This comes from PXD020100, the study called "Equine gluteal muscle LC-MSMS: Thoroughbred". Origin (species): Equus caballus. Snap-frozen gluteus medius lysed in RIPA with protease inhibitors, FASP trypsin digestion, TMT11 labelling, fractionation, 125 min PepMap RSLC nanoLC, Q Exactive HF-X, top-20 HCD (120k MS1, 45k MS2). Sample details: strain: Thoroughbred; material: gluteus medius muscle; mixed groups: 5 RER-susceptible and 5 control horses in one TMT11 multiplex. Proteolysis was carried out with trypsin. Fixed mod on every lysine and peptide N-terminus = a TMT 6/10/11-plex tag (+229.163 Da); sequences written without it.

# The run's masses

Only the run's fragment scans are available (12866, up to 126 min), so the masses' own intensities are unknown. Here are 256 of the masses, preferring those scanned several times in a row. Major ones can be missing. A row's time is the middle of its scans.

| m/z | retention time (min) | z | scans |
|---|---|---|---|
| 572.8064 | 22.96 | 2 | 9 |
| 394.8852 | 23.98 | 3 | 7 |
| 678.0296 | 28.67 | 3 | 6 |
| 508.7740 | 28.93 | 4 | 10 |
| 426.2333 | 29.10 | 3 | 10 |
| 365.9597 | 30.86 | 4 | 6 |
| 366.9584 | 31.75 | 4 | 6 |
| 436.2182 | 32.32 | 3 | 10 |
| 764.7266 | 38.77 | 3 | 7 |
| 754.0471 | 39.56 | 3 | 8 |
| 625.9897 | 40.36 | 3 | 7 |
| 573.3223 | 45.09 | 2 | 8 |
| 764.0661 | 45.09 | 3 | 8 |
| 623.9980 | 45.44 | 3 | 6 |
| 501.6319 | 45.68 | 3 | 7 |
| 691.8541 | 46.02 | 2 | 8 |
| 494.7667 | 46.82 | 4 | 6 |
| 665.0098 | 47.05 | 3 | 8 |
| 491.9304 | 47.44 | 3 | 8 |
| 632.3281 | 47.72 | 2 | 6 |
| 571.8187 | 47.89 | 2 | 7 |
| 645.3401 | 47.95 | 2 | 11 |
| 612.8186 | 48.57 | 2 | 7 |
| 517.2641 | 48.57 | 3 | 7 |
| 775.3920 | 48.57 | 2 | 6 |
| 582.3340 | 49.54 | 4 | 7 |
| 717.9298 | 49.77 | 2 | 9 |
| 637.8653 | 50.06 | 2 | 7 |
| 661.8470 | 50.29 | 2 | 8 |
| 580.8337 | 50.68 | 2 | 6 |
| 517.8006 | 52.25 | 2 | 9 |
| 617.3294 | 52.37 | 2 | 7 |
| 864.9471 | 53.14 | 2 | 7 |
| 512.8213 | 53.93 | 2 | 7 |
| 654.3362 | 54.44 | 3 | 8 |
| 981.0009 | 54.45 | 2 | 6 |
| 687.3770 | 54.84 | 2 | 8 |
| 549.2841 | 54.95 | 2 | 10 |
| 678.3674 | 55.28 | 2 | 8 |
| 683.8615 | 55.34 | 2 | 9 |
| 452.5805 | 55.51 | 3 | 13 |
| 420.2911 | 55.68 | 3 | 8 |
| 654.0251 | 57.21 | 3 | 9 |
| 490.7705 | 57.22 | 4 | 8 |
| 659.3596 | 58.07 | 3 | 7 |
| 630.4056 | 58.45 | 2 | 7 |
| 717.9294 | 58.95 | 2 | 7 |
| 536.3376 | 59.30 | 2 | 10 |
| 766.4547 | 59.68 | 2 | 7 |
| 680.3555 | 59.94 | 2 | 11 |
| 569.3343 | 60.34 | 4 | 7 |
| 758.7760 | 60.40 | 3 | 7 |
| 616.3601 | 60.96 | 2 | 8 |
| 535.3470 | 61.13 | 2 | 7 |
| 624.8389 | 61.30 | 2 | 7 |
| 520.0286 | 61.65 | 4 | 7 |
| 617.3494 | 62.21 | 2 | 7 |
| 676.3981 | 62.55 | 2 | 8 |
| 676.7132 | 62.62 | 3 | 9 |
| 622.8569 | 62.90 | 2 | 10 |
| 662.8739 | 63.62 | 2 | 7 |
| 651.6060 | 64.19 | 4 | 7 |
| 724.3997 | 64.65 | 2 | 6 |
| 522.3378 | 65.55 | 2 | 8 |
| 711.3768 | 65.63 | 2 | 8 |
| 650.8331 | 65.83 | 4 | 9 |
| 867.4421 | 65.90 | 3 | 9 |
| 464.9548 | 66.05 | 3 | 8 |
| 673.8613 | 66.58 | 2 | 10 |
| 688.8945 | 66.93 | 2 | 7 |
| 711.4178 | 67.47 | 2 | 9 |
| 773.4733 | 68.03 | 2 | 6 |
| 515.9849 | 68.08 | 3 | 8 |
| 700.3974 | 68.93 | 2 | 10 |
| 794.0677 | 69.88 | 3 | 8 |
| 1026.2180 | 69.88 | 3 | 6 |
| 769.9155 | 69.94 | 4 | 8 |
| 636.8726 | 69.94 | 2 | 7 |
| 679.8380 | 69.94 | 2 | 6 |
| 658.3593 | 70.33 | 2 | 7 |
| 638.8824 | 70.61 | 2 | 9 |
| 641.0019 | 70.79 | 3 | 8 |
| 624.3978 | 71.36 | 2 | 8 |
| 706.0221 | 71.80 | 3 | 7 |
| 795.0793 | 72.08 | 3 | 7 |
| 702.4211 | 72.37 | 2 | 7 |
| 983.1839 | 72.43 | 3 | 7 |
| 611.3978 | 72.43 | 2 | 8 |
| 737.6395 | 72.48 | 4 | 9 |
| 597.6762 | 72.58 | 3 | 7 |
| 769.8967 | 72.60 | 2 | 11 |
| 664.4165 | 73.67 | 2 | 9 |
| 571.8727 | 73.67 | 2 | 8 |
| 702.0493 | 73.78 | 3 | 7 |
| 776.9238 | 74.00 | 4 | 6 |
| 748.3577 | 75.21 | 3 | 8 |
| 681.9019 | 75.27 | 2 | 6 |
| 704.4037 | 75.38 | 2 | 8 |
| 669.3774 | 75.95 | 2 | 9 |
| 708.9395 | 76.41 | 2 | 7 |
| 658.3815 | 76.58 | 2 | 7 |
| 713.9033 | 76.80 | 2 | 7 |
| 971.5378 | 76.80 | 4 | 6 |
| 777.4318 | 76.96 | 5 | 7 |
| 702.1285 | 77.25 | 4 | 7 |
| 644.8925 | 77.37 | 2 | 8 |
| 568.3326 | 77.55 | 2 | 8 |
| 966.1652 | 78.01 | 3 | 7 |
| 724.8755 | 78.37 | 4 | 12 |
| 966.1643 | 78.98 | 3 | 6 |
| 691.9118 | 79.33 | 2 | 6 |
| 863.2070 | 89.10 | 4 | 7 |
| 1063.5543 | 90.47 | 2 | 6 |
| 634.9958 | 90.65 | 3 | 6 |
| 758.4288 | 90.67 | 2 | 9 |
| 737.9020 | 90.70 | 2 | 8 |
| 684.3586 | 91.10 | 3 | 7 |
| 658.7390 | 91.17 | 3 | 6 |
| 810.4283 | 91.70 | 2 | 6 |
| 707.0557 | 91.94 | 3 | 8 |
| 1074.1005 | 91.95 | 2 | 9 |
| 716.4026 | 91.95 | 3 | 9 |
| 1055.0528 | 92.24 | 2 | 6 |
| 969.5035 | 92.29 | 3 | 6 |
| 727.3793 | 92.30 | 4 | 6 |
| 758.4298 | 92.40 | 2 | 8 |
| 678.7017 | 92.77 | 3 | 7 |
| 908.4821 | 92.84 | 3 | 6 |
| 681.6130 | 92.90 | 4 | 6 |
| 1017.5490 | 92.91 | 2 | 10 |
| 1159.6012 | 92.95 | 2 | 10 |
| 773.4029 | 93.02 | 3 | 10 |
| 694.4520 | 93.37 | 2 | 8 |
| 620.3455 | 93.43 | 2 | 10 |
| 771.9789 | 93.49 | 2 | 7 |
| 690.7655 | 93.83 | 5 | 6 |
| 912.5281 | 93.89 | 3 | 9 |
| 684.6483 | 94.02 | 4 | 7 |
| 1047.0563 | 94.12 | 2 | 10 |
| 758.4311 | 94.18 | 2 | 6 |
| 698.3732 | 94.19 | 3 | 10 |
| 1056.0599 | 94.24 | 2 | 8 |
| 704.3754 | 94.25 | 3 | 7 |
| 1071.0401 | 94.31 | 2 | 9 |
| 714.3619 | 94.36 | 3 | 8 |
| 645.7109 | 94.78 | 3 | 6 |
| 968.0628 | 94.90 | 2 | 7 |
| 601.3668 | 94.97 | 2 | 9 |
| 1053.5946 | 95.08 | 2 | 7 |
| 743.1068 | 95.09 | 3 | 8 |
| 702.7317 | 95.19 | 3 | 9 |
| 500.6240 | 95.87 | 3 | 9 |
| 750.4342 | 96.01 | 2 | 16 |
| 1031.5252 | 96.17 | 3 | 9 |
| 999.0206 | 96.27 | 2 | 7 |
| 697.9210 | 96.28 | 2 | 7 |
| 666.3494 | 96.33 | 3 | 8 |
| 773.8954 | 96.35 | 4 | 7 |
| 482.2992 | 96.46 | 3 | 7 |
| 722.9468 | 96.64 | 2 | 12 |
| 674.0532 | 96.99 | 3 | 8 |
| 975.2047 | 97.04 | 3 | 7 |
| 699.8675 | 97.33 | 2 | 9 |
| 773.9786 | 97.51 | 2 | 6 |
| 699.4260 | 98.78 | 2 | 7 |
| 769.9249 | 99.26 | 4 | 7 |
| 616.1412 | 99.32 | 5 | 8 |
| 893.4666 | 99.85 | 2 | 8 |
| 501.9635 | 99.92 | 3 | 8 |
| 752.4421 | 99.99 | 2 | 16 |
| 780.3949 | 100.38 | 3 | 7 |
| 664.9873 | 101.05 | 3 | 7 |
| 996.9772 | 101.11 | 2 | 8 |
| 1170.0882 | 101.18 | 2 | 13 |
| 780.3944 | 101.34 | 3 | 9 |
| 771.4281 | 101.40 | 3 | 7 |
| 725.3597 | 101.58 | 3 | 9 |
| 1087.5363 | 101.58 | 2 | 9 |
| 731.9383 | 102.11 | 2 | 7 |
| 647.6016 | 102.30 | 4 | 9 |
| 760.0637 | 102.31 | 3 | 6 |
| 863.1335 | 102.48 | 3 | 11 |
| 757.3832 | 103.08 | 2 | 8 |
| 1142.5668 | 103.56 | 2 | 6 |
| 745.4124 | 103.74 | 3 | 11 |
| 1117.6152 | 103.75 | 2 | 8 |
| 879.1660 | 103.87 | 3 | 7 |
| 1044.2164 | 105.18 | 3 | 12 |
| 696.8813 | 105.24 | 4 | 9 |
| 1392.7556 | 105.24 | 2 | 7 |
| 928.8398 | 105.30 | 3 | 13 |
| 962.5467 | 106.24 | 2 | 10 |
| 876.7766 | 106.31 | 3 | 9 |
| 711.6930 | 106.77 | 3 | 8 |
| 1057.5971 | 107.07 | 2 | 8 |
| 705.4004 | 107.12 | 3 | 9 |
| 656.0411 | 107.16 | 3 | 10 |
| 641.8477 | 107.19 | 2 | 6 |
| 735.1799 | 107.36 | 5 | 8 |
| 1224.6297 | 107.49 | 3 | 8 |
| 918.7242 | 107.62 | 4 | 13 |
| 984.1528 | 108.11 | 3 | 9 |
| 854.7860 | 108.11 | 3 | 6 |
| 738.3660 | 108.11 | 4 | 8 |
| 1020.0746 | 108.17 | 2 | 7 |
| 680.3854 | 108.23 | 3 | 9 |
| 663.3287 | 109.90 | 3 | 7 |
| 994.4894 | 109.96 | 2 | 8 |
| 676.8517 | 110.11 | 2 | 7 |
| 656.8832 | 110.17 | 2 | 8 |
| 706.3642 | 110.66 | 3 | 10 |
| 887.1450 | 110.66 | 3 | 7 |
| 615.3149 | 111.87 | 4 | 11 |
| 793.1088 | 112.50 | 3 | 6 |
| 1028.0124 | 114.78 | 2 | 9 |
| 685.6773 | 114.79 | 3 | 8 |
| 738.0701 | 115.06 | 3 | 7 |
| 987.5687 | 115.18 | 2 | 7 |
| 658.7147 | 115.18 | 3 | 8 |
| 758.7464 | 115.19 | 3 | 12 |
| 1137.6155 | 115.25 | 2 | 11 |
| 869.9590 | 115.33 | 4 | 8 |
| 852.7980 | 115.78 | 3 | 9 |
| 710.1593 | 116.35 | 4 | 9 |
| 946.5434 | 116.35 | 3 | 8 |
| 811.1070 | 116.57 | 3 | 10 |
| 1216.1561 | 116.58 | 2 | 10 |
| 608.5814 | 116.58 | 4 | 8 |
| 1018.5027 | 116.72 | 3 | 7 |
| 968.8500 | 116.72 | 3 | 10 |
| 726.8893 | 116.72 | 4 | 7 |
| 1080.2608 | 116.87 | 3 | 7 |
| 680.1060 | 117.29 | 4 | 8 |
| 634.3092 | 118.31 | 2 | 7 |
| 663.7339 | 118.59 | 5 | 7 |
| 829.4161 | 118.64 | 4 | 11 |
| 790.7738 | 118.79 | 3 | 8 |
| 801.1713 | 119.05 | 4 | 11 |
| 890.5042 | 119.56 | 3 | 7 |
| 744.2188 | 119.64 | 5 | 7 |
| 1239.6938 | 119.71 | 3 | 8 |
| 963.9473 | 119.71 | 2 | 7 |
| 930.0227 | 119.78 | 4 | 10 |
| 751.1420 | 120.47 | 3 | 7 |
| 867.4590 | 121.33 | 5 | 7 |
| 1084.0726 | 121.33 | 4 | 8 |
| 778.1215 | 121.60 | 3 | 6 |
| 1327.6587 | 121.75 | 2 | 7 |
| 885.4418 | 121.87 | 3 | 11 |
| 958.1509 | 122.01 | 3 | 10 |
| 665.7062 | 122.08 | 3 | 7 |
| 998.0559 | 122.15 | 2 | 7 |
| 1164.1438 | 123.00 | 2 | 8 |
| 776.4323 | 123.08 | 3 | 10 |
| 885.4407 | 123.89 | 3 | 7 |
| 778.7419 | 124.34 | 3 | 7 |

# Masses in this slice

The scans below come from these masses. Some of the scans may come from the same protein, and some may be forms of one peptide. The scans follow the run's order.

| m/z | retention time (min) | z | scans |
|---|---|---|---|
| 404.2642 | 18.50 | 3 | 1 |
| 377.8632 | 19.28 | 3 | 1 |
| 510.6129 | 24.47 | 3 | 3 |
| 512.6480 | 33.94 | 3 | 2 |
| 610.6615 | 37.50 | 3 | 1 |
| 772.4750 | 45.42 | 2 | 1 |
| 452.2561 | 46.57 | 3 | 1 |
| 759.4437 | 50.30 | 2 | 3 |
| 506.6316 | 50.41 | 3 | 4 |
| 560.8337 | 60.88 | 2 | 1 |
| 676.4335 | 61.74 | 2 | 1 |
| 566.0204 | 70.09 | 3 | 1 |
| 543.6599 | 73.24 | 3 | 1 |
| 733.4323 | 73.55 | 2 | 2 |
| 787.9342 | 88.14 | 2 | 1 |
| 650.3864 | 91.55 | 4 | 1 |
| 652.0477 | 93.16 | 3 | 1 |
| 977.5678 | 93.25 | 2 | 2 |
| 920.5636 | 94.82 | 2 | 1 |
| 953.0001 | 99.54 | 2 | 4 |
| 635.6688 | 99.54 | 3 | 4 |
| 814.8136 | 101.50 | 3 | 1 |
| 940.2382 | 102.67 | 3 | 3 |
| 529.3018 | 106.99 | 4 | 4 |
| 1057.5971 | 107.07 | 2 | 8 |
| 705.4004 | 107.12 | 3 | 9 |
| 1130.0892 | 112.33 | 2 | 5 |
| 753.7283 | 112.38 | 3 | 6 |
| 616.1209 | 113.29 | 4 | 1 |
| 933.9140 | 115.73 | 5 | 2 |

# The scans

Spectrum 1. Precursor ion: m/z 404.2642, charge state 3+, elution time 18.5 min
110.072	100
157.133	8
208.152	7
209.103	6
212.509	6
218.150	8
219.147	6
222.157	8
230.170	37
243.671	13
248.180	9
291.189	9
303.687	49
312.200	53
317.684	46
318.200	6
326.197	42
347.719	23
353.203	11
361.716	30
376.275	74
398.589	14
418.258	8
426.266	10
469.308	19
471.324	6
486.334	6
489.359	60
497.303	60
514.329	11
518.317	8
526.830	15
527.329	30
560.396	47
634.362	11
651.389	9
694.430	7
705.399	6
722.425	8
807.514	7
Best match: RGAHAIK (prob. 0.98)
Source protein: Phosphoglycerate mutase (PGAM2, A0A9L0SBP2)
Ions assigned: 110.07 [imm(H)], 376.28 [y1], 497.30 [b3-NH3], 489.36 [y2], 560.40 [y3], 317.68 [b4-NH3(2+)], 326.20 [b4(2+)], 230.17 [intact tag], 361.72 [b5(2+)], 398.59 [prec-NH3(3+)], 634.36 [b4-NH3], 514.33 [b3], 353.20 [b5-NH3(2+)], 426.27 [b2-NH3], 651.39 [b4], 418.26 [b6(2+)], 722.43 [b5], 694.43 [a5], 486.33 [a3], 705.40 [b5-NH3], 209.10 [internal AH]

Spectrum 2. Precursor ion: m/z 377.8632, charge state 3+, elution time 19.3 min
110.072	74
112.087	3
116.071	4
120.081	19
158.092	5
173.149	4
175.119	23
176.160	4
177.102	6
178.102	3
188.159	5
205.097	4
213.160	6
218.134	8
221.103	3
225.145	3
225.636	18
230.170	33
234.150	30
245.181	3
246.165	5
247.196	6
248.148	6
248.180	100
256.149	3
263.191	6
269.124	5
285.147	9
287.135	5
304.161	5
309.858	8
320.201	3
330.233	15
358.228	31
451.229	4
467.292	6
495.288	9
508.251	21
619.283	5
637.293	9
Best match: QHEGFER (prob. 0.99)
Source protein: Spectrin alpha, erythrocytic 1 (SPTA1, F6ZK25)
Ions assigned: 110.07 [imm(H)], 230.17 [intact tag], 358.23 [b1], 175.12 [y1], 508.25 [y4], 120.08 [imm(F)], 330.23 [a1], 637.29 [y5], 495.29 [b2], 248.15 [b2(2+)], 467.29 [a2], 177.10 [internal GF-CO], 158.09 [y1-NH3], 304.16 [y2], 287.14 [y2-NH3], 619.28 [y5-H2O], 205.10 [internal GF], 451.23 [y3], 112.09 [imm(R-NH3)]

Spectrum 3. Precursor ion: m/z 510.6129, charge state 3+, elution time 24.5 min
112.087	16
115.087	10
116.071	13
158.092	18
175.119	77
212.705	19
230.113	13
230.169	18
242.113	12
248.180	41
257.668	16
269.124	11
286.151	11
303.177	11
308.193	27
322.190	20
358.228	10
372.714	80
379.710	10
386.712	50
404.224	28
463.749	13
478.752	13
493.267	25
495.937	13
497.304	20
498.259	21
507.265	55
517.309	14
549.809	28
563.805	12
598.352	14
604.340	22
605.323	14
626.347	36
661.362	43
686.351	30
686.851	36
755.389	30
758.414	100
Best match: QREEPGSITQR (prob. 0.99)
Source protein: Spectrin alpha, erythrocytic 1 (SPTA1, F6ZK25)
Ions assigned: 758.41 [y7], 175.12 [y1], 507.27 [b7(2+)], 386.71 [b4(2+)], 661.36 [y6], 626.35 [b3-NH3], 755.39 [b4-NH3], 404.22 [y3], 604.34 [y5], 498.26 [b7-H2O(2+)], 322.19 [b3(2+)], 497.30 [b2-NH3], 158.09 [y1-NH3], 230.17 [intact tag], 112.09 [imm(R-NH3)], 257.67 [b2(2+)], 605.32 [b9-H2O(2+)], 517.31 [y4], 463.75 [b6(2+)], 230.11 [internal TQ], 242.11 [internal PGS], 563.81 [b8(2+)], 303.18 [y2], 286.15 [y2-NH3], 358.23 [b1], 379.71 [y7(2+)]

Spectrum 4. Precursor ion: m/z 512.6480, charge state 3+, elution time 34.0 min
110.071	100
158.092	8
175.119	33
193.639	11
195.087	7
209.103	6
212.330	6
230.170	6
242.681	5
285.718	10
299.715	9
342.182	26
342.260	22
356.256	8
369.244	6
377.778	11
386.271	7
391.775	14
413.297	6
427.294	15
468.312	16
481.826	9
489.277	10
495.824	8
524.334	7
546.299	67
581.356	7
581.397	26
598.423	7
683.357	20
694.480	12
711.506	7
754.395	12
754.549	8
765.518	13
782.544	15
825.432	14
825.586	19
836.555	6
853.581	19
Best match: RVLIAAHGNSLR (prob. 0.99)
Source protein: Phosphoglycerate mutase (PGAM2, A0A9L0SBP2)
Ions assigned: 110.07 [imm(H)], 546.30 [y5], 175.12 [y1], 342.18 [y6(2+)], 581.40 [b3-NH3], 683.36 [y6], 825.59 [a6], 853.58 [b6], 468.31 [b2-NH3], 427.29 [b6(2+)], 782.54 [b5], 391.78 [b5(2+)], 825.43 [y8], 765.52 [b5-NH3], 694.48 [b4-NH3], 754.40 [y7], 193.64 [b1(2+)], 489.28 [y4], 299.72 [b3(2+)], 158.09 [y1-NH3], 754.55 [a5], 356.26 [b4(2+)], 495.82 [b7(2+)], 598.42 [b3], 524.33 [b8(2+)], 386.27 [b1], 711.51 [b4], 195.09 [internal HG], 581.36 [b9(2+)], 836.56 [b6-NH3], 209.10 [internal AH], 230.17 [intact tag]

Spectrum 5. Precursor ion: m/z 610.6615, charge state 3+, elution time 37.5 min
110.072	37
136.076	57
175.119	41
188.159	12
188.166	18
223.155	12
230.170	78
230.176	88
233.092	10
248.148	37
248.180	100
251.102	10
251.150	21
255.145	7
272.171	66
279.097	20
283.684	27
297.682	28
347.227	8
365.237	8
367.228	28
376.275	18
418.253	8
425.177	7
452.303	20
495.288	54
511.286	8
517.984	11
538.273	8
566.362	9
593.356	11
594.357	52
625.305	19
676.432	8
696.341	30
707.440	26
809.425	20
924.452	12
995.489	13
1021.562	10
Best match: HQVIQADIASHEPR (prob. 0.99)
Source protein: Spectrin alpha, erythrocytic 1 (SPTA1, F6ZK25)
Ions assigned: 230.17 [intact tag], 272.17 [y2], 495.29 [b2], 594.36 [b3], 175.12 [y1], 110.07 [imm(H)], 248.15 [b2(2+)], 696.34 [y6], 297.68 [b3(2+)], 367.23 [b1], 707.44 [b4], 809.43 [y7], 625.31 [y5], 995.49 [y9], 924.45 [y8], 1021.56 [b7], 566.36 [a3], 418.25 [b5(2+)], 538.27 [y4], 511.29 [b7(2+)], 255.15 [y2-NH3], 425.18 [internal ASHE]

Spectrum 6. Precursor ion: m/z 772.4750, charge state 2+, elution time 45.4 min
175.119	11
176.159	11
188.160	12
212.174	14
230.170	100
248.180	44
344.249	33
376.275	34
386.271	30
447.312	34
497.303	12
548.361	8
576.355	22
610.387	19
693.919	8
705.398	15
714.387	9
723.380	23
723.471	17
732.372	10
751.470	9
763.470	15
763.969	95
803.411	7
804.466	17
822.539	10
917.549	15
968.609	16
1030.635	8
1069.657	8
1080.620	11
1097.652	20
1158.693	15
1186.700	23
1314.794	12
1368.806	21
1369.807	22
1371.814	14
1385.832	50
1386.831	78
Best match: RQIIVEEAK (prob. 0.99)
Source protein: Cofilin 2 (CFL2, F7CT91)
Ions assigned: 230.17 [intact tag], 763.97 [prec-NH3(2+)], 447.31 [y2], 376.28 [y1], 386.27 [b1], 576.36 [y3], 1097.65 [b7], 610.39 [b3-NH3], 723.47 [b4-NH3], 804.47 [y5], 968.61 [b6], 763.47 [prec-H2O(2+)], 917.55 [y6], 705.40 [y4], 1158.69 [y8], 497.30 [b2-NH3], 1080.62 [b7-NH3], 822.54 [b5-NH3], 1069.66 [a7], 1030.64 [y7]

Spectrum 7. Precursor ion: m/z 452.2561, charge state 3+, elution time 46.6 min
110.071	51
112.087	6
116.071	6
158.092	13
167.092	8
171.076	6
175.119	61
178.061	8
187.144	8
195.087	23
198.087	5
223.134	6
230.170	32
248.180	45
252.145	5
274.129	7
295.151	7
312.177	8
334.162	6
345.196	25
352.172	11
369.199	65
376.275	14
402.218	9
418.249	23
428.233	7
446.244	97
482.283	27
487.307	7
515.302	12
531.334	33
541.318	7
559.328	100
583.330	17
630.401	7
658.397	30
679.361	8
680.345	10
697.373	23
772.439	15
Best match: DTLVNTIGHR (prob. 0.99)
Source protein: Enoyl-CoA delta isomerase 1, mitochondrial (ECI1, A0A9L0T0L9)
Ions assigned: 559.33 [b3], 446.24 [b2], 369.20 [y3], 175.12 [y1], 110.07 [imm(H)], 531.33 [a3], 230.17 [intact tag], 658.40 [b4], 482.28 [y4], 345.20 [b1], 195.09 [internal GH], 418.25 [a2], 697.37 [y6], 583.33 [y5], 772.44 [b5], 158.09 [y1-NH3], 352.17 [y3-NH3], 680.35 [y6-NH3], 167.09 [internal GH-CO], 312.18 [y2], 679.36 [y6-H2O], 541.32 [b3-H2O], 428.23 [b2-H2O], 295.15 [y2-NH3], 630.40 [a4], 112.09 [imm(R-NH3)]

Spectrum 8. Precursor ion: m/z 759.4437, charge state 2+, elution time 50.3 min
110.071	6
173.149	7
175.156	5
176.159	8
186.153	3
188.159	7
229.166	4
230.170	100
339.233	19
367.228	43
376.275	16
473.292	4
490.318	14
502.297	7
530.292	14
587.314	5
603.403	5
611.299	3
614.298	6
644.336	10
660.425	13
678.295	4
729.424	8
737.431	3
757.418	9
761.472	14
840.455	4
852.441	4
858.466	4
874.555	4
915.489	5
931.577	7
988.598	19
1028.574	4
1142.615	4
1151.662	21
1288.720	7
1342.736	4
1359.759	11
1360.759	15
Best match: HYGGLTGLNK (prob. 0.99)
Source protein: Phosphoglycerate mutase (PGAM2, A0A9L0SBP2)
Ions assigned: 230.17 [intact tag], 367.23 [b1], 1151.66 [y9], 339.23 [a1], 988.60 [y8], 376.28 [y1], 490.32 [y2], 761.47 [y5], 530.29 [b2], 660.43 [y4], 644.34 [b4], 757.42 [b5], 729.42 [a5], 931.58 [y7], 502.30 [a2], 110.07 [imm(H)], 587.31 [b3], 915.49 [b7], 603.40 [y3], 874.56 [y6], 1142.62 [b9], 1028.57 [b8], 840.46 [b6-H2O], 858.47 [b6], 473.29 [y2-NH3]

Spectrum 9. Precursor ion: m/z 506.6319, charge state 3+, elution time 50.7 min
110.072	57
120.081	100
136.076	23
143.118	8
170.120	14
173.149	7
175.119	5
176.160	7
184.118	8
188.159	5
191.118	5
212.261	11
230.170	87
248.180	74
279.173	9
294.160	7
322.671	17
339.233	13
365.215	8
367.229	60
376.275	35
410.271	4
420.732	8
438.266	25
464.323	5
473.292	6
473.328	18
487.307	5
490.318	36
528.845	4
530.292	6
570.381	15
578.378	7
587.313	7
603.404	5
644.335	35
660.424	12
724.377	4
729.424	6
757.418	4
The same neutral mass as scan 8, in a different charge state and at about the same time. The peaks in common include that scan's b2, b3, b4, b5, y1, y2, y3 and y4.
Best match: HYGGLTGLNK (prob. 0.99)
Source protein: Phosphoglycerate mutase (PGAM2, A0A9L0SBP2)
Ions assigned: 230.17 [intact tag], 367.23 [b1], 110.07 [imm(H)], 490.32 [y2], 644.34 [b4], 376.28 [y1], 136.08 [imm(Y)], 322.67 [b4(2+)], 339.23 [a1], 660.42 [y4], 184.12 [b1(2+)], 420.73 [b6-H2O(2+)], 587.31 [b3], 294.16 [b3(2+)], 729.42 [a5], 473.29 [y2-NH3], 530.29 [b2], 603.40 [y3], 757.42 [b5]

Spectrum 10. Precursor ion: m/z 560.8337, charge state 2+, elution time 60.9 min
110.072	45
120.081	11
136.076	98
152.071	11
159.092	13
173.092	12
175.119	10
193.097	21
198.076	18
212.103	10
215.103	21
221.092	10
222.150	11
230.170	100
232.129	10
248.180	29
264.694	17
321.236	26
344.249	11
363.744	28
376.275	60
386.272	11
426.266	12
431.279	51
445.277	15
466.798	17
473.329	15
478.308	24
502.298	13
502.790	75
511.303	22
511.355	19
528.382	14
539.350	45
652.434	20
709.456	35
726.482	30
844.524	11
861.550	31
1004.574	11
Best match: RGIIGYNV (prob. 0.99)
Source protein: ATP synthase subunit (F7BYD1)
Ions assigned: 230.17 [intact tag], 136.08 [imm(Y)], 539.35 [b3-NH3], 709.46 [b5-NH3], 726.48 [b5], 363.74 [b5(2+)], 215.10 [y2-NH3], 652.43 [b4-NH3], 445.28 [b6(2+)], 528.38 [a3], 502.30 [b7(2+)], 426.27 [b2-NH3], 386.27 [b1], 232.13 [y2]

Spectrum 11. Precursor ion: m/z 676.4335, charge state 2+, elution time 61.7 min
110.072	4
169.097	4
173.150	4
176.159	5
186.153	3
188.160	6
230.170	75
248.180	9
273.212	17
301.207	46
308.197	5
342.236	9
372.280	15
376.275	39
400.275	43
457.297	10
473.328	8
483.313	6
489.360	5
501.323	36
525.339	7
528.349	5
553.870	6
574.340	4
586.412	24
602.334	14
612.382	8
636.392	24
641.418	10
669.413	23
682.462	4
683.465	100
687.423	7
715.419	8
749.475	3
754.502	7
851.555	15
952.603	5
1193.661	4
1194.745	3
Best match: AVTPAPPIK (prob. 0.99)
Source protein: NADH dehydrogenase [ubiquinone] 1 alpha subcomplex subunit 7 (F7DSQ7)
Ions assigned: 683.47 [y4], 230.17 [intact tag], 301.21 [b1], 400.28 [b2], 376.28 [y1], 501.32 [b3], 586.41 [y3], 669.41 [b5], 273.21 [a1], 851.56 [y6], 372.28 [a2], 641.42 [a5], 342.24 [y4(2+)], 473.33 [a3], 754.50 [y5], 483.31 [b3-H2O], 952.60 [y7], 489.36 [y2], 308.20 [internal PPI], 169.10 [internal PA]

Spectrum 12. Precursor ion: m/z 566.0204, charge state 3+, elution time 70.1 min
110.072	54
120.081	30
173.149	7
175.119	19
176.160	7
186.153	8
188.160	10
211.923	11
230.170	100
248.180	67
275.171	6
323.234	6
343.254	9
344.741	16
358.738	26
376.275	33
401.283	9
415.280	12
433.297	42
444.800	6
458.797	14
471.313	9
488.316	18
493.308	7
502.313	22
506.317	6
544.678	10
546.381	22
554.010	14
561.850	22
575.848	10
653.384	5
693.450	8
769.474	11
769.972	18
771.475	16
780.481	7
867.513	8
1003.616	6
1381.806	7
Best match: KELSSFIGK (prob. 0.99)
Source protein: Vitamin D-binding protein (GC, F6T0P6)
Ions assigned: 230.17 [intact tag], 433.30 [y2], 376.28 [y1], 120.08 [imm(F)], 358.74 [b2(2+)], 546.38 [y3], 502.31 [b5(2+)], 458.80 [b4(2+)], 415.28 [b3(2+)], 575.85 [b6(2+)], 693.45 [y4], 867.51 [y6], 493.31 [b5-H2O(2+)], 780.48 [y5], 1003.62 [b5]

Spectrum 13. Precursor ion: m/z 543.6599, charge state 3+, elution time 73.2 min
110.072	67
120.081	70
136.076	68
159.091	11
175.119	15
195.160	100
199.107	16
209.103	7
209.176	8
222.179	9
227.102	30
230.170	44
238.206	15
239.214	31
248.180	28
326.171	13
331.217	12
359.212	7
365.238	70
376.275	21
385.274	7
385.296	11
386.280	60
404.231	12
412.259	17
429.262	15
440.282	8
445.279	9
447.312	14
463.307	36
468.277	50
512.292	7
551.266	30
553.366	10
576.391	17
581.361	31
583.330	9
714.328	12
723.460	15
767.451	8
Best match: THIPEVFLSK (prob. 0.99)
Source protein: Vitamin D-binding protein (GC, F6T0P6)
Ions assigned: 120.08 [imm(F)], 110.07 [imm(H)], 468.28 [b2], 230.17 [intact tag], 463.31 [y2], 581.36 [b3], 376.28 [y1], 576.39 [y3], 723.46 [y4], 326.17 [internal PEV], 331.22 [b1], 404.23 [b5(2+)], 553.37 [a3], 440.28 [a2]

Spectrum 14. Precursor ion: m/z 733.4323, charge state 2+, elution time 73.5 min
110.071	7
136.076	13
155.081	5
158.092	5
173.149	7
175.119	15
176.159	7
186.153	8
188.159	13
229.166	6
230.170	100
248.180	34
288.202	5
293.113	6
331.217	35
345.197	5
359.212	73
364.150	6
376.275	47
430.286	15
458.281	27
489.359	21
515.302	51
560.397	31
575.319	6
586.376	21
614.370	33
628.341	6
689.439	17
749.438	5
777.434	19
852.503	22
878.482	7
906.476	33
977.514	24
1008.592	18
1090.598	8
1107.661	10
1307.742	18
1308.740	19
Best match: EVGVYEALK (prob. 0.99)
Source protein: Malate dehydrogenase (MDH1, A0A9L0S5Z4)
Ions assigned: 230.17 [intact tag], 359.21 [b1], 515.30 [b3], 376.28 [y1], 331.22 [a1], 614.37 [b4], 906.48 [b6], 560.40 [y3], 458.28 [b2], 977.51 [b7], 852.50 [y5], 489.36 [y2], 586.38 [a4], 777.43 [b5], 1008.59 [y7], 689.44 [y4], 430.29 [a2], 136.08 [imm(Y)], 1107.66 [y8], 1090.60 [b8], 878.48 [a6], 293.11 [internal YE], 364.15 [internal YEA], 749.44 [a5]

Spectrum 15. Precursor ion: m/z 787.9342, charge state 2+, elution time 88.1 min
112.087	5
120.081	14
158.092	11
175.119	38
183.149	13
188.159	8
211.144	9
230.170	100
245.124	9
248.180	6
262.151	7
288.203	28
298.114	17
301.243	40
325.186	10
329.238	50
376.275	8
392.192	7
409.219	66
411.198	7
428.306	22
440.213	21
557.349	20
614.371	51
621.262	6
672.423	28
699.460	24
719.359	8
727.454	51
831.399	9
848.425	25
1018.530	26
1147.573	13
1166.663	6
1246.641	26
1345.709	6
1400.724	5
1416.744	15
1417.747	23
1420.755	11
Best match: VVEGLPINDFSR (prob. 0.99)
Source protein: Malate dehydrogenase (MDH1, A0A9L0S5Z4)
Ions assigned: 230.17 [intact tag], 409.22 [y3], 614.37 [b4], 727.45 [b5], 329.24 [b1], 301.24 [a1], 175.12 [y1], 1246.64 [y11], 1018.53 [y9], 848.43 [y7], 699.46 [a5], 428.31 [b2], 440.21 [internal PIND], 557.35 [b3], 120.08 [imm(F)], 1147.57 [y10], 183.15 [internal LP-CO], 158.09 [y1-NH3], 325.19 [internal PIN], 211.14 [internal LP], 245.12 [y2-NH3], 831.40 [y7-NH3], 392.19 [y3-NH3], 262.15 [y2], 1166.66 [b9], 621.26 [y5-NH3], 112.09 [imm(R-NH3)]

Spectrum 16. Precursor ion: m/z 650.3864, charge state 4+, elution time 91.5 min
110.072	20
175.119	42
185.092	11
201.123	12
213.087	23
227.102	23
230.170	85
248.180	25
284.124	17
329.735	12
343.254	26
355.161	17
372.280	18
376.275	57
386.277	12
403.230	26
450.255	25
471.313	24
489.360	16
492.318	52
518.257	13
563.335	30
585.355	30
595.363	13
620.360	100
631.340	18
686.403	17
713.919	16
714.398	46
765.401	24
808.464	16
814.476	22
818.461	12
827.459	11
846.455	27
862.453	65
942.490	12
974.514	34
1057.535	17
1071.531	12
Best match: AKLPDAAATELEELVGKR (prob. 0.90)
Source protein: Vitamin D-binding protein (GC, F6T0P6)
Ions assigned: 230.17 [intact tag], 492.32 [b5(2+)], 175.12 [y1], 808.46 [y13(2+)], 713.92 [b10(2+)], 329.74 [b2(2+)], 386.28 [b3(2+)]

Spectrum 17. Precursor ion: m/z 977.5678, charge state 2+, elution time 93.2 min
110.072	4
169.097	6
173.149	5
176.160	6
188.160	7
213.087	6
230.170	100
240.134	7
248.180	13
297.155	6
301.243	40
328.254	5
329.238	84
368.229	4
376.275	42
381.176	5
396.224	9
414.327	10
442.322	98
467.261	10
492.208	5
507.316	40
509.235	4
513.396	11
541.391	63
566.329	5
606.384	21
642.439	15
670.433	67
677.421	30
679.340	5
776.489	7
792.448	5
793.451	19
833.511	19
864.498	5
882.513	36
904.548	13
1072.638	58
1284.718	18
Best match: VLVEPDPAAGVAVMK (prob. 0.99)
Source protein: Enoyl-CoA delta isomerase 1, mitochondrial (ECI1, A0A9L0T0L9)
Ions assigned: 230.17 [intact tag], 442.32 [b2], 329.24 [b1], 670.43 [b4], 541.39 [b3], 1072.64 [y9], 376.28 [y1], 507.32 [y2], 301.24 [a1], 882.51 [b6], 677.42 [y4], 606.38 [y3], 833.51 [y6], 1284.72 [y11], 642.44 [a4], 904.55 [y7], 513.40 [a3], 467.26 [internal PAAGVA], 414.33 [a2], 396.22 [internal PAAGV], 240.13 [internal PAA], 776.49 [y5], 169.10 [internal PA], 297.16 [internal PAAG], 213.09 [internal PD], 864.50 [b6-H2O], 381.18 [internal PDPA], 509.24 [internal PDPAAG]

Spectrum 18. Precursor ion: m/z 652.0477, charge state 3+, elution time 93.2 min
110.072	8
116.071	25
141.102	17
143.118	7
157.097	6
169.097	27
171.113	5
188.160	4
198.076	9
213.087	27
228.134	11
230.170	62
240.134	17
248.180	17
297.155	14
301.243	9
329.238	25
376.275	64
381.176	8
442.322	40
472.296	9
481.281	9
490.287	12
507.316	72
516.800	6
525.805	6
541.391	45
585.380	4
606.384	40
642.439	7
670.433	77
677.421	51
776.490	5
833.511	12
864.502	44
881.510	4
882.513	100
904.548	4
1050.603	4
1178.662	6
Same neutral mass as scan 17, in a different charge state and at about the same time. Shared peaks include scan 17's b6, y1, y2, y3, y4, y5, y6 and y7.
Best match: VLVEPDPAAGVAVMK (prob. 0.99)
Source protein: Enoyl-CoA delta isomerase 1, mitochondrial (ECI1, A0A9L0T0L9)
Ions assigned: 882.51 [b6], 670.43 [b4], 507.32 [y2], 376.28 [y1], 230.17 [intact tag], 677.42 [y4], 541.39 [b3], 864.50 [b6-H2O], 606.38 [y3], 442.32 [b2], 169.10 [internal PA], 213.09 [internal PD], 329.24 [b1], 141.10 [internal PA-CO], 240.13 [internal PAA], 297.16 [internal PAAG], 490.29 [y2-NH3], 833.51 [y6], 228.13 [internal AGV], 301.24 [a1], 381.18 [internal PDPA], 143.12 [internal VA-CO], 642.44 [a4], 157.10 [internal GV], 1178.66 [b10], 776.49 [y5], 171.11 [internal VA], 1050.60 [b8], 904.55 [y7]

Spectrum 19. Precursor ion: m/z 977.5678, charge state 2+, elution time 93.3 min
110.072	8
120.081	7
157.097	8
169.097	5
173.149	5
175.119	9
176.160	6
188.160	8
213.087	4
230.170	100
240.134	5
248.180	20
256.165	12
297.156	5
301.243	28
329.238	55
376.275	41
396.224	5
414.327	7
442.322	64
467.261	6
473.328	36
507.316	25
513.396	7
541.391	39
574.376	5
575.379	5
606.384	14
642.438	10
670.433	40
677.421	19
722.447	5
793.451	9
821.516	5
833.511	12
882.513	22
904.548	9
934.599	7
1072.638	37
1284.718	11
The same precursor as scan 17 and at about the same time. Recurring here: that scan's y1, y2, y3, y4, y6, y7, y9 and y11.
Best match: VLVEPDPAAGVAVMK (prob. 0.99)
Source protein: Enoyl-CoA delta isomerase 1, mitochondrial (ECI1, A0A9L0T0L9)
Ions assigned: 230.17 [intact tag], 442.32 [b2], 329.24 [b1], 376.28 [y1], 670.43 [b4], 541.39 [b3], 1072.64 [y9], 301.24 [a1], 507.32 [y2], 882.51 [b6], 677.42 [y4], 606.38 [y3], 833.51 [y6], 1284.72 [y11], 642.44 [a4], 904.55 [y7], 157.10 [internal GV], 414.33 [a2], 513.40 [a3], 467.26 [internal PAAGVA], 396.22 [internal PAAGV], 297.16 [internal PAAG], 169.10 [internal PA], 240.13 [internal PAA], 213.09 [internal PD]

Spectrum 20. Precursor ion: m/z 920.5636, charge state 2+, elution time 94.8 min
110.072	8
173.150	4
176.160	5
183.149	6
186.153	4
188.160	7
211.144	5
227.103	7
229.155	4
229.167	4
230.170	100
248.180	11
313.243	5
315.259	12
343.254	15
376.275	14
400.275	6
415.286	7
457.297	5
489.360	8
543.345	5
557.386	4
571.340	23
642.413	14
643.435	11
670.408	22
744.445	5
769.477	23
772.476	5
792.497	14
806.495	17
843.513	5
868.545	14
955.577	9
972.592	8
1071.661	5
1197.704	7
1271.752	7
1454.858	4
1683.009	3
Best match: LGGNVVVSLEGKPL (prob. 0.99)
Source protein: Cofilin 2 (CFL2, F7CT91)
Ions assigned: 230.17 [intact tag], 769.48 [b6], 571.34 [b4], 670.41 [b5], 806.50 [b12(2+)], 343.25 [b1], 868.55 [b7], 642.41 [a5], 315.26 [a1], 643.44 [y4], 955.58 [b8], 972.59 [y7], 415.29 [internal GK], 1197.70 [b10], 400.28 [b2], 211.14 [y2-H2O], 543.35 [a4], 1071.66 [y8], 772.48 [y5], 457.30 [b3], 229.16 [y2]

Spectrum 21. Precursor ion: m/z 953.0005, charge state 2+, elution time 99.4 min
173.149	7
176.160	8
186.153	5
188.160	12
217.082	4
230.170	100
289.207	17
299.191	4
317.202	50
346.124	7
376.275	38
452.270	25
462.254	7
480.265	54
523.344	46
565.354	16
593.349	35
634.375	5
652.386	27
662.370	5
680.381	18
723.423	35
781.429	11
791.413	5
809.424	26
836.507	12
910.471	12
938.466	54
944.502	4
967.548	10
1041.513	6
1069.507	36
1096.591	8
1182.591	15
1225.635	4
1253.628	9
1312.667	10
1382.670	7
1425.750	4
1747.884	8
Best match: SYLSEEMIAEFK (prob. 0.99)
Source protein: Troponin C, skeletal muscle (NCOA5, F6W0D2)
Ions assigned: 230.17 [intact tag], 480.27 [b2], 938.47 [b6], 317.20 [b1], 523.34 [y2], 376.28 [y1], 1069.51 [b7], 723.42 [y4], 593.35 [b3], 652.39 [y3], 809.42 [b5], 452.27 [a2], 680.38 [b4], 289.21 [a1], 565.35 [a3], 1182.59 [b8], 836.51 [y5], 910.47 [a6], 781.43 [a5], 967.55 [y6], 1312.67 [y9], 1253.63 [b9], 1096.59 [y7], 346.12 [internal SEE], 1382.67 [b10], 462.25 [b2-H2O], 1041.51 [a7], 634.38 [y3-H2O], 662.37 [b4-H2O], 791.41 [b5-H2O], 944.50 [prec-NH3(2+)], 1425.75 [y10], 217.08 [internal SE], 1225.64 [y8]

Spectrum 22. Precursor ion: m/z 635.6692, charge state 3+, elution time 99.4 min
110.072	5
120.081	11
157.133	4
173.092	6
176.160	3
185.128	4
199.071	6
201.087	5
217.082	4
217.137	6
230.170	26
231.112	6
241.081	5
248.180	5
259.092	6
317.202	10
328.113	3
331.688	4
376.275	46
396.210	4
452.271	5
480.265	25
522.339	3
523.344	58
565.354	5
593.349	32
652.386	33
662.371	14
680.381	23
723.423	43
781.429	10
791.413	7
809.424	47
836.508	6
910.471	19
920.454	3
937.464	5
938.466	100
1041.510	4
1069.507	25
Same neutral mass as scan 21, in a different charge state and at about the same time. Shared peaks include that scan's b5, b6, b7, y1, y2, y3, y4 and y5.
Best match: SYLSEEMIAEFK (prob. 0.99)
Source protein: Troponin C, skeletal muscle (NCOA5, F6W0D2)
Ions assigned: 938.47 [b6], 523.34 [y2], 809.42 [b5], 376.28 [y1], 723.42 [y4], 652.39 [y3], 593.35 [b3], 230.17 [intact tag], 480.27 [b2], 1069.51 [b7], 680.38 [b4], 910.47 [a6], 662.37 [b4-H2O], 120.08 [imm(F)], 781.43 [a5], 317.20 [b1], 791.41 [b5-H2O], 836.51 [y5], 173.09 [internal AE-CO], 199.07 [internal SE-H2O], 259.09 [internal EE], 201.09 [internal AE], 565.35 [a3], 452.27 [a2], 241.08 [internal EE-H2O], 1041.51 [a7], 157.13 [internal IA-CO], 217.08 [internal SE], 185.13 [internal IA], 920.45 [b6-H2O]

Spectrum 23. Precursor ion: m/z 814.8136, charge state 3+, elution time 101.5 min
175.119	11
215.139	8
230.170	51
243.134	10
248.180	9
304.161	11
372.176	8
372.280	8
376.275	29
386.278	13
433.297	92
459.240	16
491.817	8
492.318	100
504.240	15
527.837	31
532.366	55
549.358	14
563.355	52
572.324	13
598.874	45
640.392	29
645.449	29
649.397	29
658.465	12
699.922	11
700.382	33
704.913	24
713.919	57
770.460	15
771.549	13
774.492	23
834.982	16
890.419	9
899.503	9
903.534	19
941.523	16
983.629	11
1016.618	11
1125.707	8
Against scan 16, the neutral mass is about 156.10 Da lighter. Recurring here: that scan's b3(2+), b5(2+) and b10(2+).
Best match: AKLPDAAATELEELVGK (prob. 0.99)
Source protein: Vitamin D-binding protein (GC, F6T0P6)
Ions assigned: 492.32 [b5(2+)], 433.30 [y2], 713.92 [b10(2+)], 532.37 [y3], 563.36 [b7(2+)], 230.17 [intact tag], 598.87 [b8(2+)], 527.84 [b6(2+)], 376.28 [y1], 645.45 [y4], 649.40 [b9(2+)], 640.39 [b9-H2O(2+)], 704.91 [b10-H2O(2+)], 774.49 [y5], 903.53 [y6], 834.98 [b12(2+)], 770.46 [b11(2+)], 771.55 [b3], 386.28 [b3(2+)], 658.47 [b2], 983.63 [b5], 1016.62 [y7], 243.13 [internal EL], 899.50 [b13(2+)], 372.18 [internal ELE], 215.14 [internal EL-CO], 1125.71 [b7]
Another precursor seems to contribute: NDLQLQVQAEADSLADAEER [z=3] - 175.12 [y1], 304.16 [y2], 459.24 [b2], 504.24 [y4], 572.32 [b3], 700.38 [b4], 890.42 [y8], 941.52 [b6]

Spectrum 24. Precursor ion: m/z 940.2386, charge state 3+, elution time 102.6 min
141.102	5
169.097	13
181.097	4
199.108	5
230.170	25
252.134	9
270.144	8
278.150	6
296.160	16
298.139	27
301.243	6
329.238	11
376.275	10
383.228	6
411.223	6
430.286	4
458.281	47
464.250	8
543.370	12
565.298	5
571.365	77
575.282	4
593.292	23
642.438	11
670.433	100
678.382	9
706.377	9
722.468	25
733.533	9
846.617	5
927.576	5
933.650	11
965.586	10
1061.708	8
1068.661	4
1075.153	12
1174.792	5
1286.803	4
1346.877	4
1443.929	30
Best match: VELVPPTPAEIPTAIQSLKK (prob. 0.99)
Source protein: ATP synthase subunit (F7BYD1)
Ions assigned: 670.43 [b4], 571.37 [b3], 458.28 [b2], 1443.93 [y9], 298.14 [internal PAE], 230.17 [intact tag], 722.47 [y9(2+)], 593.29 [internal PPTPAE], 296.16 [internal PPT], 169.10 [internal PA], 1075.15 [y16(2+)], 543.37 [a3], 642.44 [a4], 329.24 [b1], 933.65 [y4], 965.59 [b7], 376.28 [y1], 733.53 [y2], 252.13 [internal TPA-H2O], 270.14 [internal TPA], 1061.71 [y5], 464.25 [internal PPTPA], 301.24 [a1], 383.23 [internal IPTA], 278.15 [internal PPT-H2O], 411.22 [internal PAEI], 1174.79 [y6], 141.10 [internal PA-CO], 199.11 [internal PT], 846.62 [y3], 927.58 [y13(2+)], 181.10 [internal PT-H2O], 430.29 [a2], 1346.88 [y8]

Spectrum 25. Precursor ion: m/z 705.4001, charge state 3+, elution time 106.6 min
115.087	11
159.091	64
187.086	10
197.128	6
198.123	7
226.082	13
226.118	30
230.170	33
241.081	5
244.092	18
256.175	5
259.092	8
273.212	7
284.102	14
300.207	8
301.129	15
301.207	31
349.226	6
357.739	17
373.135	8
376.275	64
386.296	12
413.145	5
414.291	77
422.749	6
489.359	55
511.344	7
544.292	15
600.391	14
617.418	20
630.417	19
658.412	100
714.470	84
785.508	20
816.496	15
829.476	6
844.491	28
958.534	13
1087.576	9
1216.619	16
Best match: ALPFWNEEIAPQIK (prob. 0.99)
Source protein: Phosphoglycerate mutase (PGAM2, A0A9L0SBP2)
Ions assigned: 658.41 [b4], 714.47 [y4], 414.29 [b2], 159.09 [imm(W)], 376.28 [y1], 489.36 [y2], 230.17 [intact tag], 301.21 [b1], 226.12 [internal PQ], 844.49 [b5], 785.51 [y5], 617.42 [y3], 630.42 [a4], 244.09 [internal NE], 357.74 [y4(2+)], 1216.62 [b8], 544.29 [internal LPFW], 816.50 [a5], 301.13 [internal WN], 600.39 [y3-NH3], 226.08 [internal NE-H2O], 958.53 [b6], 386.30 [a2], 1087.58 [b7], 373.14 [internal NEE], 259.09 [internal EE], 511.34 [b3], 273.21 [a1], 198.12 [internal PQ-CO], 349.23 [y4-NH3(2+)], 241.08 [internal EE-H2O]

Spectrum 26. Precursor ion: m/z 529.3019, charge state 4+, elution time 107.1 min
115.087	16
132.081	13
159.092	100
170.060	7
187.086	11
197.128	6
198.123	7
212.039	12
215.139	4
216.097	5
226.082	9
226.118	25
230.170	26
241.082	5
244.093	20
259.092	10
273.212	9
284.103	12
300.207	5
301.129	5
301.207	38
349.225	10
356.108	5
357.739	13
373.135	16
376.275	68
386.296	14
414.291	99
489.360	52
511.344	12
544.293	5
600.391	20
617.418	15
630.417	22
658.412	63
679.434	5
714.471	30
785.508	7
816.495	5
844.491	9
Same neutral mass as scan 25, at another charge and at about the same time. Shared peaks include that scan's b4, b5, y1, y2, y3, y4, y4(2+) and y5.
Best match: ALPFWNEEIAPQIK (prob. 0.99)
Source protein: Phosphoglycerate mutase (PGAM2, A0A9L0SBP2)
Ions assigned: 159.09 [imm(W)], 414.29 [b2], 376.28 [y1], 658.41 [b4], 489.36 [y2], 301.21 [b1], 714.47 [y4], 230.17 [intact tag], 226.12 [internal PQ], 630.42 [a4], 244.09 [internal NE], 600.39 [y3-NH3], 373.14 [internal NEE], 617.42 [y3], 386.30 [a2], 357.74 [y4(2+)], 511.34 [b3], 259.09 [internal EE], 349.23 [y4-NH3(2+)], 273.21 [a1], 844.49 [b5], 226.08 [internal NE-H2O], 785.51 [y5], 198.12 [internal PQ-CO], 241.08 [internal EE-H2O], 216.10 [internal NE-CO], 544.29 [internal LPFW], 301.13 [internal WN], 816.50 [a5]

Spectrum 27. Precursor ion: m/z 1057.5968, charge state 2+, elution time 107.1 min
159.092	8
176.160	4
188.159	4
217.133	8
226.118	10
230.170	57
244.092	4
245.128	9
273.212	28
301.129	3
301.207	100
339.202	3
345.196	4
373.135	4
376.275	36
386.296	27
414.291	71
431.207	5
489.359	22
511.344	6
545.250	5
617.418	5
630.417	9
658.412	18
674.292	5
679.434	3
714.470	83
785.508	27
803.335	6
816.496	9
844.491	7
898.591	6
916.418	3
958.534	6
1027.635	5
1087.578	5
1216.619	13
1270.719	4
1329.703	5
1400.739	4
Same neutral mass as scan 26, at another charge and at about the same time. The peaks in common include scan 26's b3, b4, b5, y1, y2, y3, y4 and y5.
Best match: ALPFWNEEIAPQIK (prob. 0.99)
Source protein: Phosphoglycerate mutase (PGAM2, A0A9L0SBP2)
Ions assigned: 301.21 [b1], 714.47 [y4], 414.29 [b2], 230.17 [intact tag], 376.28 [y1], 273.21 [a1], 785.51 [y5], 386.30 [a2], 489.36 [y2], 658.41 [b4], 1216.62 [b8], 226.12 [internal PQ], 630.42 [a4], 816.50 [a5], 245.13 [internal PF], 159.09 [imm(W)], 217.13 [internal PF-CO], 844.49 [b5], 803.34 [internal PFWNEE], 898.59 [y6], 511.34 [b3], 958.53 [b6], 1087.58 [b7], 1329.70 [b9], 617.42 [y3], 431.21 [internal PFW], 674.29 [internal PFWNE], 1027.64 [y7], 545.25 [internal PFWN], 1400.74 [b10], 373.14 [internal NEE], 1270.72 [y9], 244.09 [internal NE], 339.20 [internal PQI], 301.13 [internal WN]

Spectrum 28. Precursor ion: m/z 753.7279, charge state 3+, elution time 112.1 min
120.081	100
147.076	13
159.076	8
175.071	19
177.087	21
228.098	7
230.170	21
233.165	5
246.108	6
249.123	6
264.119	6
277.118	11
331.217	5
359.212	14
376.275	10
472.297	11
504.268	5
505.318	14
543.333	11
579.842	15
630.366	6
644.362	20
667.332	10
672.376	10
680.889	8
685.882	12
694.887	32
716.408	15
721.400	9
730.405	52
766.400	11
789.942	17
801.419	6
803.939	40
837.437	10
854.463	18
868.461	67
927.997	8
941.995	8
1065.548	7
Best match: ELAEEKETAFEFLSSA (prob. 0.99)
Source protein: Malate dehydrogenase (MDH1, A0A9L0S5Z4)
Ions assigned: 120.08 [imm(F)], 868.46 [b11(2+)], 730.41 [b9(2+)], 803.94 [b10(2+)], 694.89 [b8(2+)], 177.09 [y2], 230.17 [intact tag], 644.36 [b7(2+)], 175.07 [internal SS], 579.84 [b6(2+)], 359.21 [b1], 147.08 [internal SS-CO], 685.88 [b8-H2O(2+)], 277.12 [internal FE], 472.30 [b2], 543.33 [b3], 672.38 [b4], 721.40 [b9-H2O(2+)], 942.00 [b12(2+)], 159.08 [y2-H2O], 801.42 [b5], 264.12 [y3], 246.11 [y3-H2O], 249.12 [internal FE-CO], 331.22 [a1]

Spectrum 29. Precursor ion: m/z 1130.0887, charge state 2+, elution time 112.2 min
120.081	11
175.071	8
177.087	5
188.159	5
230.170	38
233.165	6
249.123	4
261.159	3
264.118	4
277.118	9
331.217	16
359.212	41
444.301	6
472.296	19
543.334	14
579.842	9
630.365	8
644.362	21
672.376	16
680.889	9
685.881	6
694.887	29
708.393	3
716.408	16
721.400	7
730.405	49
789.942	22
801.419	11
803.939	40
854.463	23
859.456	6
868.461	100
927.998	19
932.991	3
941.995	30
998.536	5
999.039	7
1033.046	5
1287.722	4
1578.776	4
Same neutral mass as scan 28, in a different charge state and at about the same time. The peaks in common include scan 28's b5, b8(2+), b9(2+), b10(2+), b11(2+), b12(2+), y2 and y3.
Best match: ELAEEKETAFEFLSSA (prob. 0.99)
Source protein: Malate dehydrogenase (MDH1, A0A9L0S5Z4)
Ions assigned: 868.46 [b11(2+)], 730.41 [b9(2+)], 359.21 [b1], 803.94 [b10(2+)], 230.17 [intact tag], 942.00 [b12(2+)], 694.89 [b8(2+)], 472.30 [b2], 331.22 [a1], 672.38 [b4], 543.33 [b3], 120.08 [imm(F)], 801.42 [b5], 277.12 [internal FE], 175.07 [internal SS], 721.40 [b9-H2O(2+)], 999.04 [b13(2+) 13C], 685.88 [b8-H2O(2+)], 859.46 [b11-H2O(2+)], 444.30 [a2], 233.17 [internal FL-CO], 177.09 [y2], 1033.05 [b14-H2O(2+)], 998.54 [b13(2+)], 249.12 [internal FE-CO], 1287.72 [b7], 264.12 [y3], 932.99 [b12-H2O(2+)], 261.16 [internal FL]

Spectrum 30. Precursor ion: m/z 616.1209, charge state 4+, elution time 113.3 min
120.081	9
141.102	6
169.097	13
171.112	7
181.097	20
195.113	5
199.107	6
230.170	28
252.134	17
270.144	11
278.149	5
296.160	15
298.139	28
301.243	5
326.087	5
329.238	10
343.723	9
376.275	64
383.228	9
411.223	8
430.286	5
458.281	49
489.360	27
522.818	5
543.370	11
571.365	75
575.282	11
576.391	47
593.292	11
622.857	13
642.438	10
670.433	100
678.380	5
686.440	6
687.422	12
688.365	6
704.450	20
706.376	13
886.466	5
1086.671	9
Compared with scan 24, the neutral mass is about 357.24 Da lighter. The peaks in common include scan 24's b1, b2, b3, b4 and y1. Shifted by that mass: that scan's y9 to 1086.67 (y8 here).
Best match: VELVPPTPAEIPTAIQSLK (prob. 0.99)
Source protein: ATP synthase subunit (F7BYD1)
Ions assigned: 670.43 [b4], 571.37 [b3], 376.28 [y1], 458.28 [b2], 576.39 [y3], 230.17 [intact tag], 298.14 [internal PAE], 489.36 [y2], 181.10 [internal PT-H2O], 704.45 [y4], 252.13 [internal TPA-H2O], 296.16 [internal PPT], 169.10 [internal PA], 687.42 [y4-NH3], 593.29 [internal PPTPAE], 270.14 [internal TPA], 543.37 [a3], 642.44 [a4], 329.24 [b1], 383.23 [internal IPTA], 343.72 [y4-H2O(2+)], 1086.67 [y8], 411.22 [internal PAEI], 171.11 [internal PT-CO], 199.11 [internal PT], 141.10 [internal PA-CO], 686.44 [y4-H2O], 195.11 [internal PP], 301.24 [a1], 430.29 [a2], 278.15 [internal PPT-H2O]

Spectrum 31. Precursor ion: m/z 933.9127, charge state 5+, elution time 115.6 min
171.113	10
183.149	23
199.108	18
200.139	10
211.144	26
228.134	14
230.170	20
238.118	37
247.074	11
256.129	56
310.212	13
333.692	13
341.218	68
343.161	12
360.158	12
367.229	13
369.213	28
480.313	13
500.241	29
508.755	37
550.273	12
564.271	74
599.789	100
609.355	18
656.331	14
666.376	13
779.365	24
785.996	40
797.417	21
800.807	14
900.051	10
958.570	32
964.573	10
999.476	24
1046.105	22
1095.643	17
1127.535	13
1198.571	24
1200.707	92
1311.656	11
Best match: HLEGMSDQAIMDLNLPTGIPIVYELDAALKPTKPMR (prob. 0.90)
Source protein: Phosphoglycerate mutase (PGAM2, A0A9L0SBP2)
Ions assigned: 599.79 [b9(2+)], 1200.71 [y17(2+)], 564.27 [b8(2+)], 341.22 [internal LNL], 256.13 [internal PTG], 786.00 [y10(2+)], 238.12 [internal PTG-H2O], 958.57 [y6], 500.24 [b7(2+)], 369.21 [internal LPTG], 211.14 [internal LP], 779.37 [b12(2+)], 999.48 [b7], 1198.57 [b9], 183.15 [internal LP-CO], 1046.11 [y14(2+)], 797.42 [b5], 230.17 [intact tag], 199.11 [internal PT], 609.36 [b3], 1095.64 [y15(2+)], 800.81 [y17(3+)], 656.33 [b10(2+)], 228.13 [internal LN], 666.38 [b4], 333.69 [b4(2+)], 1127.54 [b8], 367.23 [b1], 310.21 [internal PIV], 480.31 [b2], 343.16 [internal DLN], 360.16 [internal IMD], 1311.66 [b10], 247.07 [internal MD], 200.14 [internal LN-CO], 964.57 [y13(2+)], 171.11 [internal GI], 900.05 [y12(2+)]

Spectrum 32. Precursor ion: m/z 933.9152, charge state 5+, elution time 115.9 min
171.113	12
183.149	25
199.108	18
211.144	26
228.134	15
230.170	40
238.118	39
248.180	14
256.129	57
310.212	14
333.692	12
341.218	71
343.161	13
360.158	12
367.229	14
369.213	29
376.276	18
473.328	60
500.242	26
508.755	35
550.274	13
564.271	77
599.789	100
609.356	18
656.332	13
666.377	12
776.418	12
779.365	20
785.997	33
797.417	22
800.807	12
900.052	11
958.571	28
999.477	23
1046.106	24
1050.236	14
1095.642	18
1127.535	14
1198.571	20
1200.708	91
Same precursor as scan 31 and at about the same time. The peaks in common include that scan's b12(2+), y6, y10(2+), y12(2+), y14(2+), y15(2+), y17(2+) and y17(3+).
Best match: HLEGMSDQAIMDLNLPTGIPIVYELDAALKPTKPMR (prob. 0.90)
Source protein: Phosphoglycerate mutase (PGAM2, A0A9L0SBP2)
Ions assigned: 599.79 [b9(2+)], 1200.71 [y17(2+)], 564.27 [b8(2+)], 341.22 [internal LNL], 256.13 [internal PTG], 230.17 [intact tag], 238.12 [internal PTG-H2O], 786.00 [y10(2+)], 369.21 [internal LPTG], 958.57 [y6], 211.14 [internal LP], 500.24 [b7(2+)], 183.15 [internal LP-CO], 1046.11 [y14(2+)], 999.48 [b7], 797.42 [b5], 779.37 [b12(2+)], 1198.57 [b9], 199.11 [internal PT], 1095.64 [y15(2+)], 609.36 [b3], 228.13 [internal LN], 1127.54 [b8], 367.23 [b1], 310.21 [internal PIV], 656.33 [b10(2+)], 343.16 [internal DLN], 666.38 [b4], 360.16 [internal IMD], 333.69 [b4(2+)], 800.81 [y17(3+)], 171.11 [internal GI], 900.05 [y12(2+)]

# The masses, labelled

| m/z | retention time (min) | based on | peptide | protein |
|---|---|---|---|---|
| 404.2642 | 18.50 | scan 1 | RGAHAIK | PGAM2 |
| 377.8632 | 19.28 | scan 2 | QHEGFER | SPTA1 |
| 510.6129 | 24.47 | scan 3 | QREEPGSITQR | SPTA1 |
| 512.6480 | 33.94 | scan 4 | RVLIAAHGNSLR | PGAM2 |
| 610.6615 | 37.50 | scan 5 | HQVIQADIASHEPR | SPTA1 |
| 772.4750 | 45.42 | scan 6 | RQIIVEEAK | CFL2 |
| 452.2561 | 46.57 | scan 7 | DTLVNTIGHR | ECI1 |
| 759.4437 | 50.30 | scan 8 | HYGGLTGLNK | PGAM2 |
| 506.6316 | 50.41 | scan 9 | HYGGLTGLNK | PGAM2 |
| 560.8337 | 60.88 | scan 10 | RGIIGYNV | ATP synthase subunit (F7BYD1) |
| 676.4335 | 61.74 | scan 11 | AVTPAPPIK | NADH dehydrogenase [ubiquinone] 1 alpha subcomplex subunit 7 (F7DSQ7) |
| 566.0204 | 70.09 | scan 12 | KELSSFIGK | Vitamin D-binding protein (F6T0P6) |
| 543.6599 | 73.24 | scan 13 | THIPEVFLSK | Vitamin D-binding protein (F6T0P6) |
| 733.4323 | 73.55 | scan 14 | EVGVYEALK | MDH1 |
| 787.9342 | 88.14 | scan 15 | VVEGLPINDFSR | MDH1 |
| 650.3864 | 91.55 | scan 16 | AKLPDAAATELEELVGKR | Vitamin D-binding protein (F6T0P6) |
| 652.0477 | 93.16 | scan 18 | VLVEPDPAAGVAVMK | ECI1 |
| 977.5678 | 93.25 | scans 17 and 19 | VLVEPDPAAGVAVMK | ECI1 |
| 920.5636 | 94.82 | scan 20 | LGGNVVVSLEGKPL | CFL2 |
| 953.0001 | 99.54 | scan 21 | SYLSEEMIAEFK | NCOA5 |
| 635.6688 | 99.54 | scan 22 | SYLSEEMIAEFK | NCOA5 |
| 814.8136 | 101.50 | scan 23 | AKLPDAAATELEELVGK | Vitamin D-binding protein (F6T0P6) |
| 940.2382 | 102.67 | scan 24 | VELVPPTPAEIPTAIQSLKK | ATP synthase subunit (F7BYD1) |
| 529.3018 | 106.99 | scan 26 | ALPFWNEEIAPQIK | PGAM2 |
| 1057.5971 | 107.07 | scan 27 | ALPFWNEEIAPQIK | PGAM2 |
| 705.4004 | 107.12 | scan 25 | ALPFWNEEIAPQIK | PGAM2 |
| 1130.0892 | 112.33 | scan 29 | ELAEEKETAFEFLSSA | MDH1 |
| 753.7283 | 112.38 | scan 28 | ELAEEKETAFEFLSSA | MDH1 |
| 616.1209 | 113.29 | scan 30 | VELVPPTPAEIPTAIQSLK | ATP synthase subunit (F7BYD1) |
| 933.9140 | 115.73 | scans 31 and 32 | HLEGMSDQAIMDLNLPTGIPIVYELDAALKPTKPMR | PGAM2 |

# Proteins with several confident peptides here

- Scans 1, 4, 8, 9, 25, 26, 27, 31 and 32: 5 peptides of Phosphoglycerate mutase (PGAM2, A0A9L0SBP2). These scans cover residues 40-46, 91-100, 163-176, 180-191 and 196-231 of its 253 residues.
- Scans 2, 3 and 5: 3 peptides of Spectrin alpha, erythrocytic 1 (SPTA1, F6ZK25). These scans cover residues 826-839, 1037-1047 and 1215-1221 of its 2320 residues.
- Scans 6 and 20: 2 peptides of Cofilin 2 (CFL2, F7CT91). These scans cover residues 45-53 and 153-166 of its 166 residues.
- Scans 7, 17, 18 and 19: 2 peptides of Enoyl-CoA delta isomerase 1, mitochondrial (ECI1, A0A9L0T0L9). These scans cover residues 231-245 and 375-384 of its 486 residues.
- Scans 10, 24 and 30: 3 peptides of ATP synthase subunit (F7BYD1). These scans cover residues 132-151 and 192-199 of its 199 residues.
- Scans 12, 13, 16 and 23: 4 peptides of Vitamin D-binding protein (GC, F6T0P6). These scans cover residues 368-377, 408-416 and 442-459 of its 488 residues.
- Scans 14, 15, 28 and 29: 3 peptides of Malate dehydrogenase (MDH1, A0A9L0S5Z4). These scans cover residues 224-232, 317-328 and 337-352 of its 352 residues.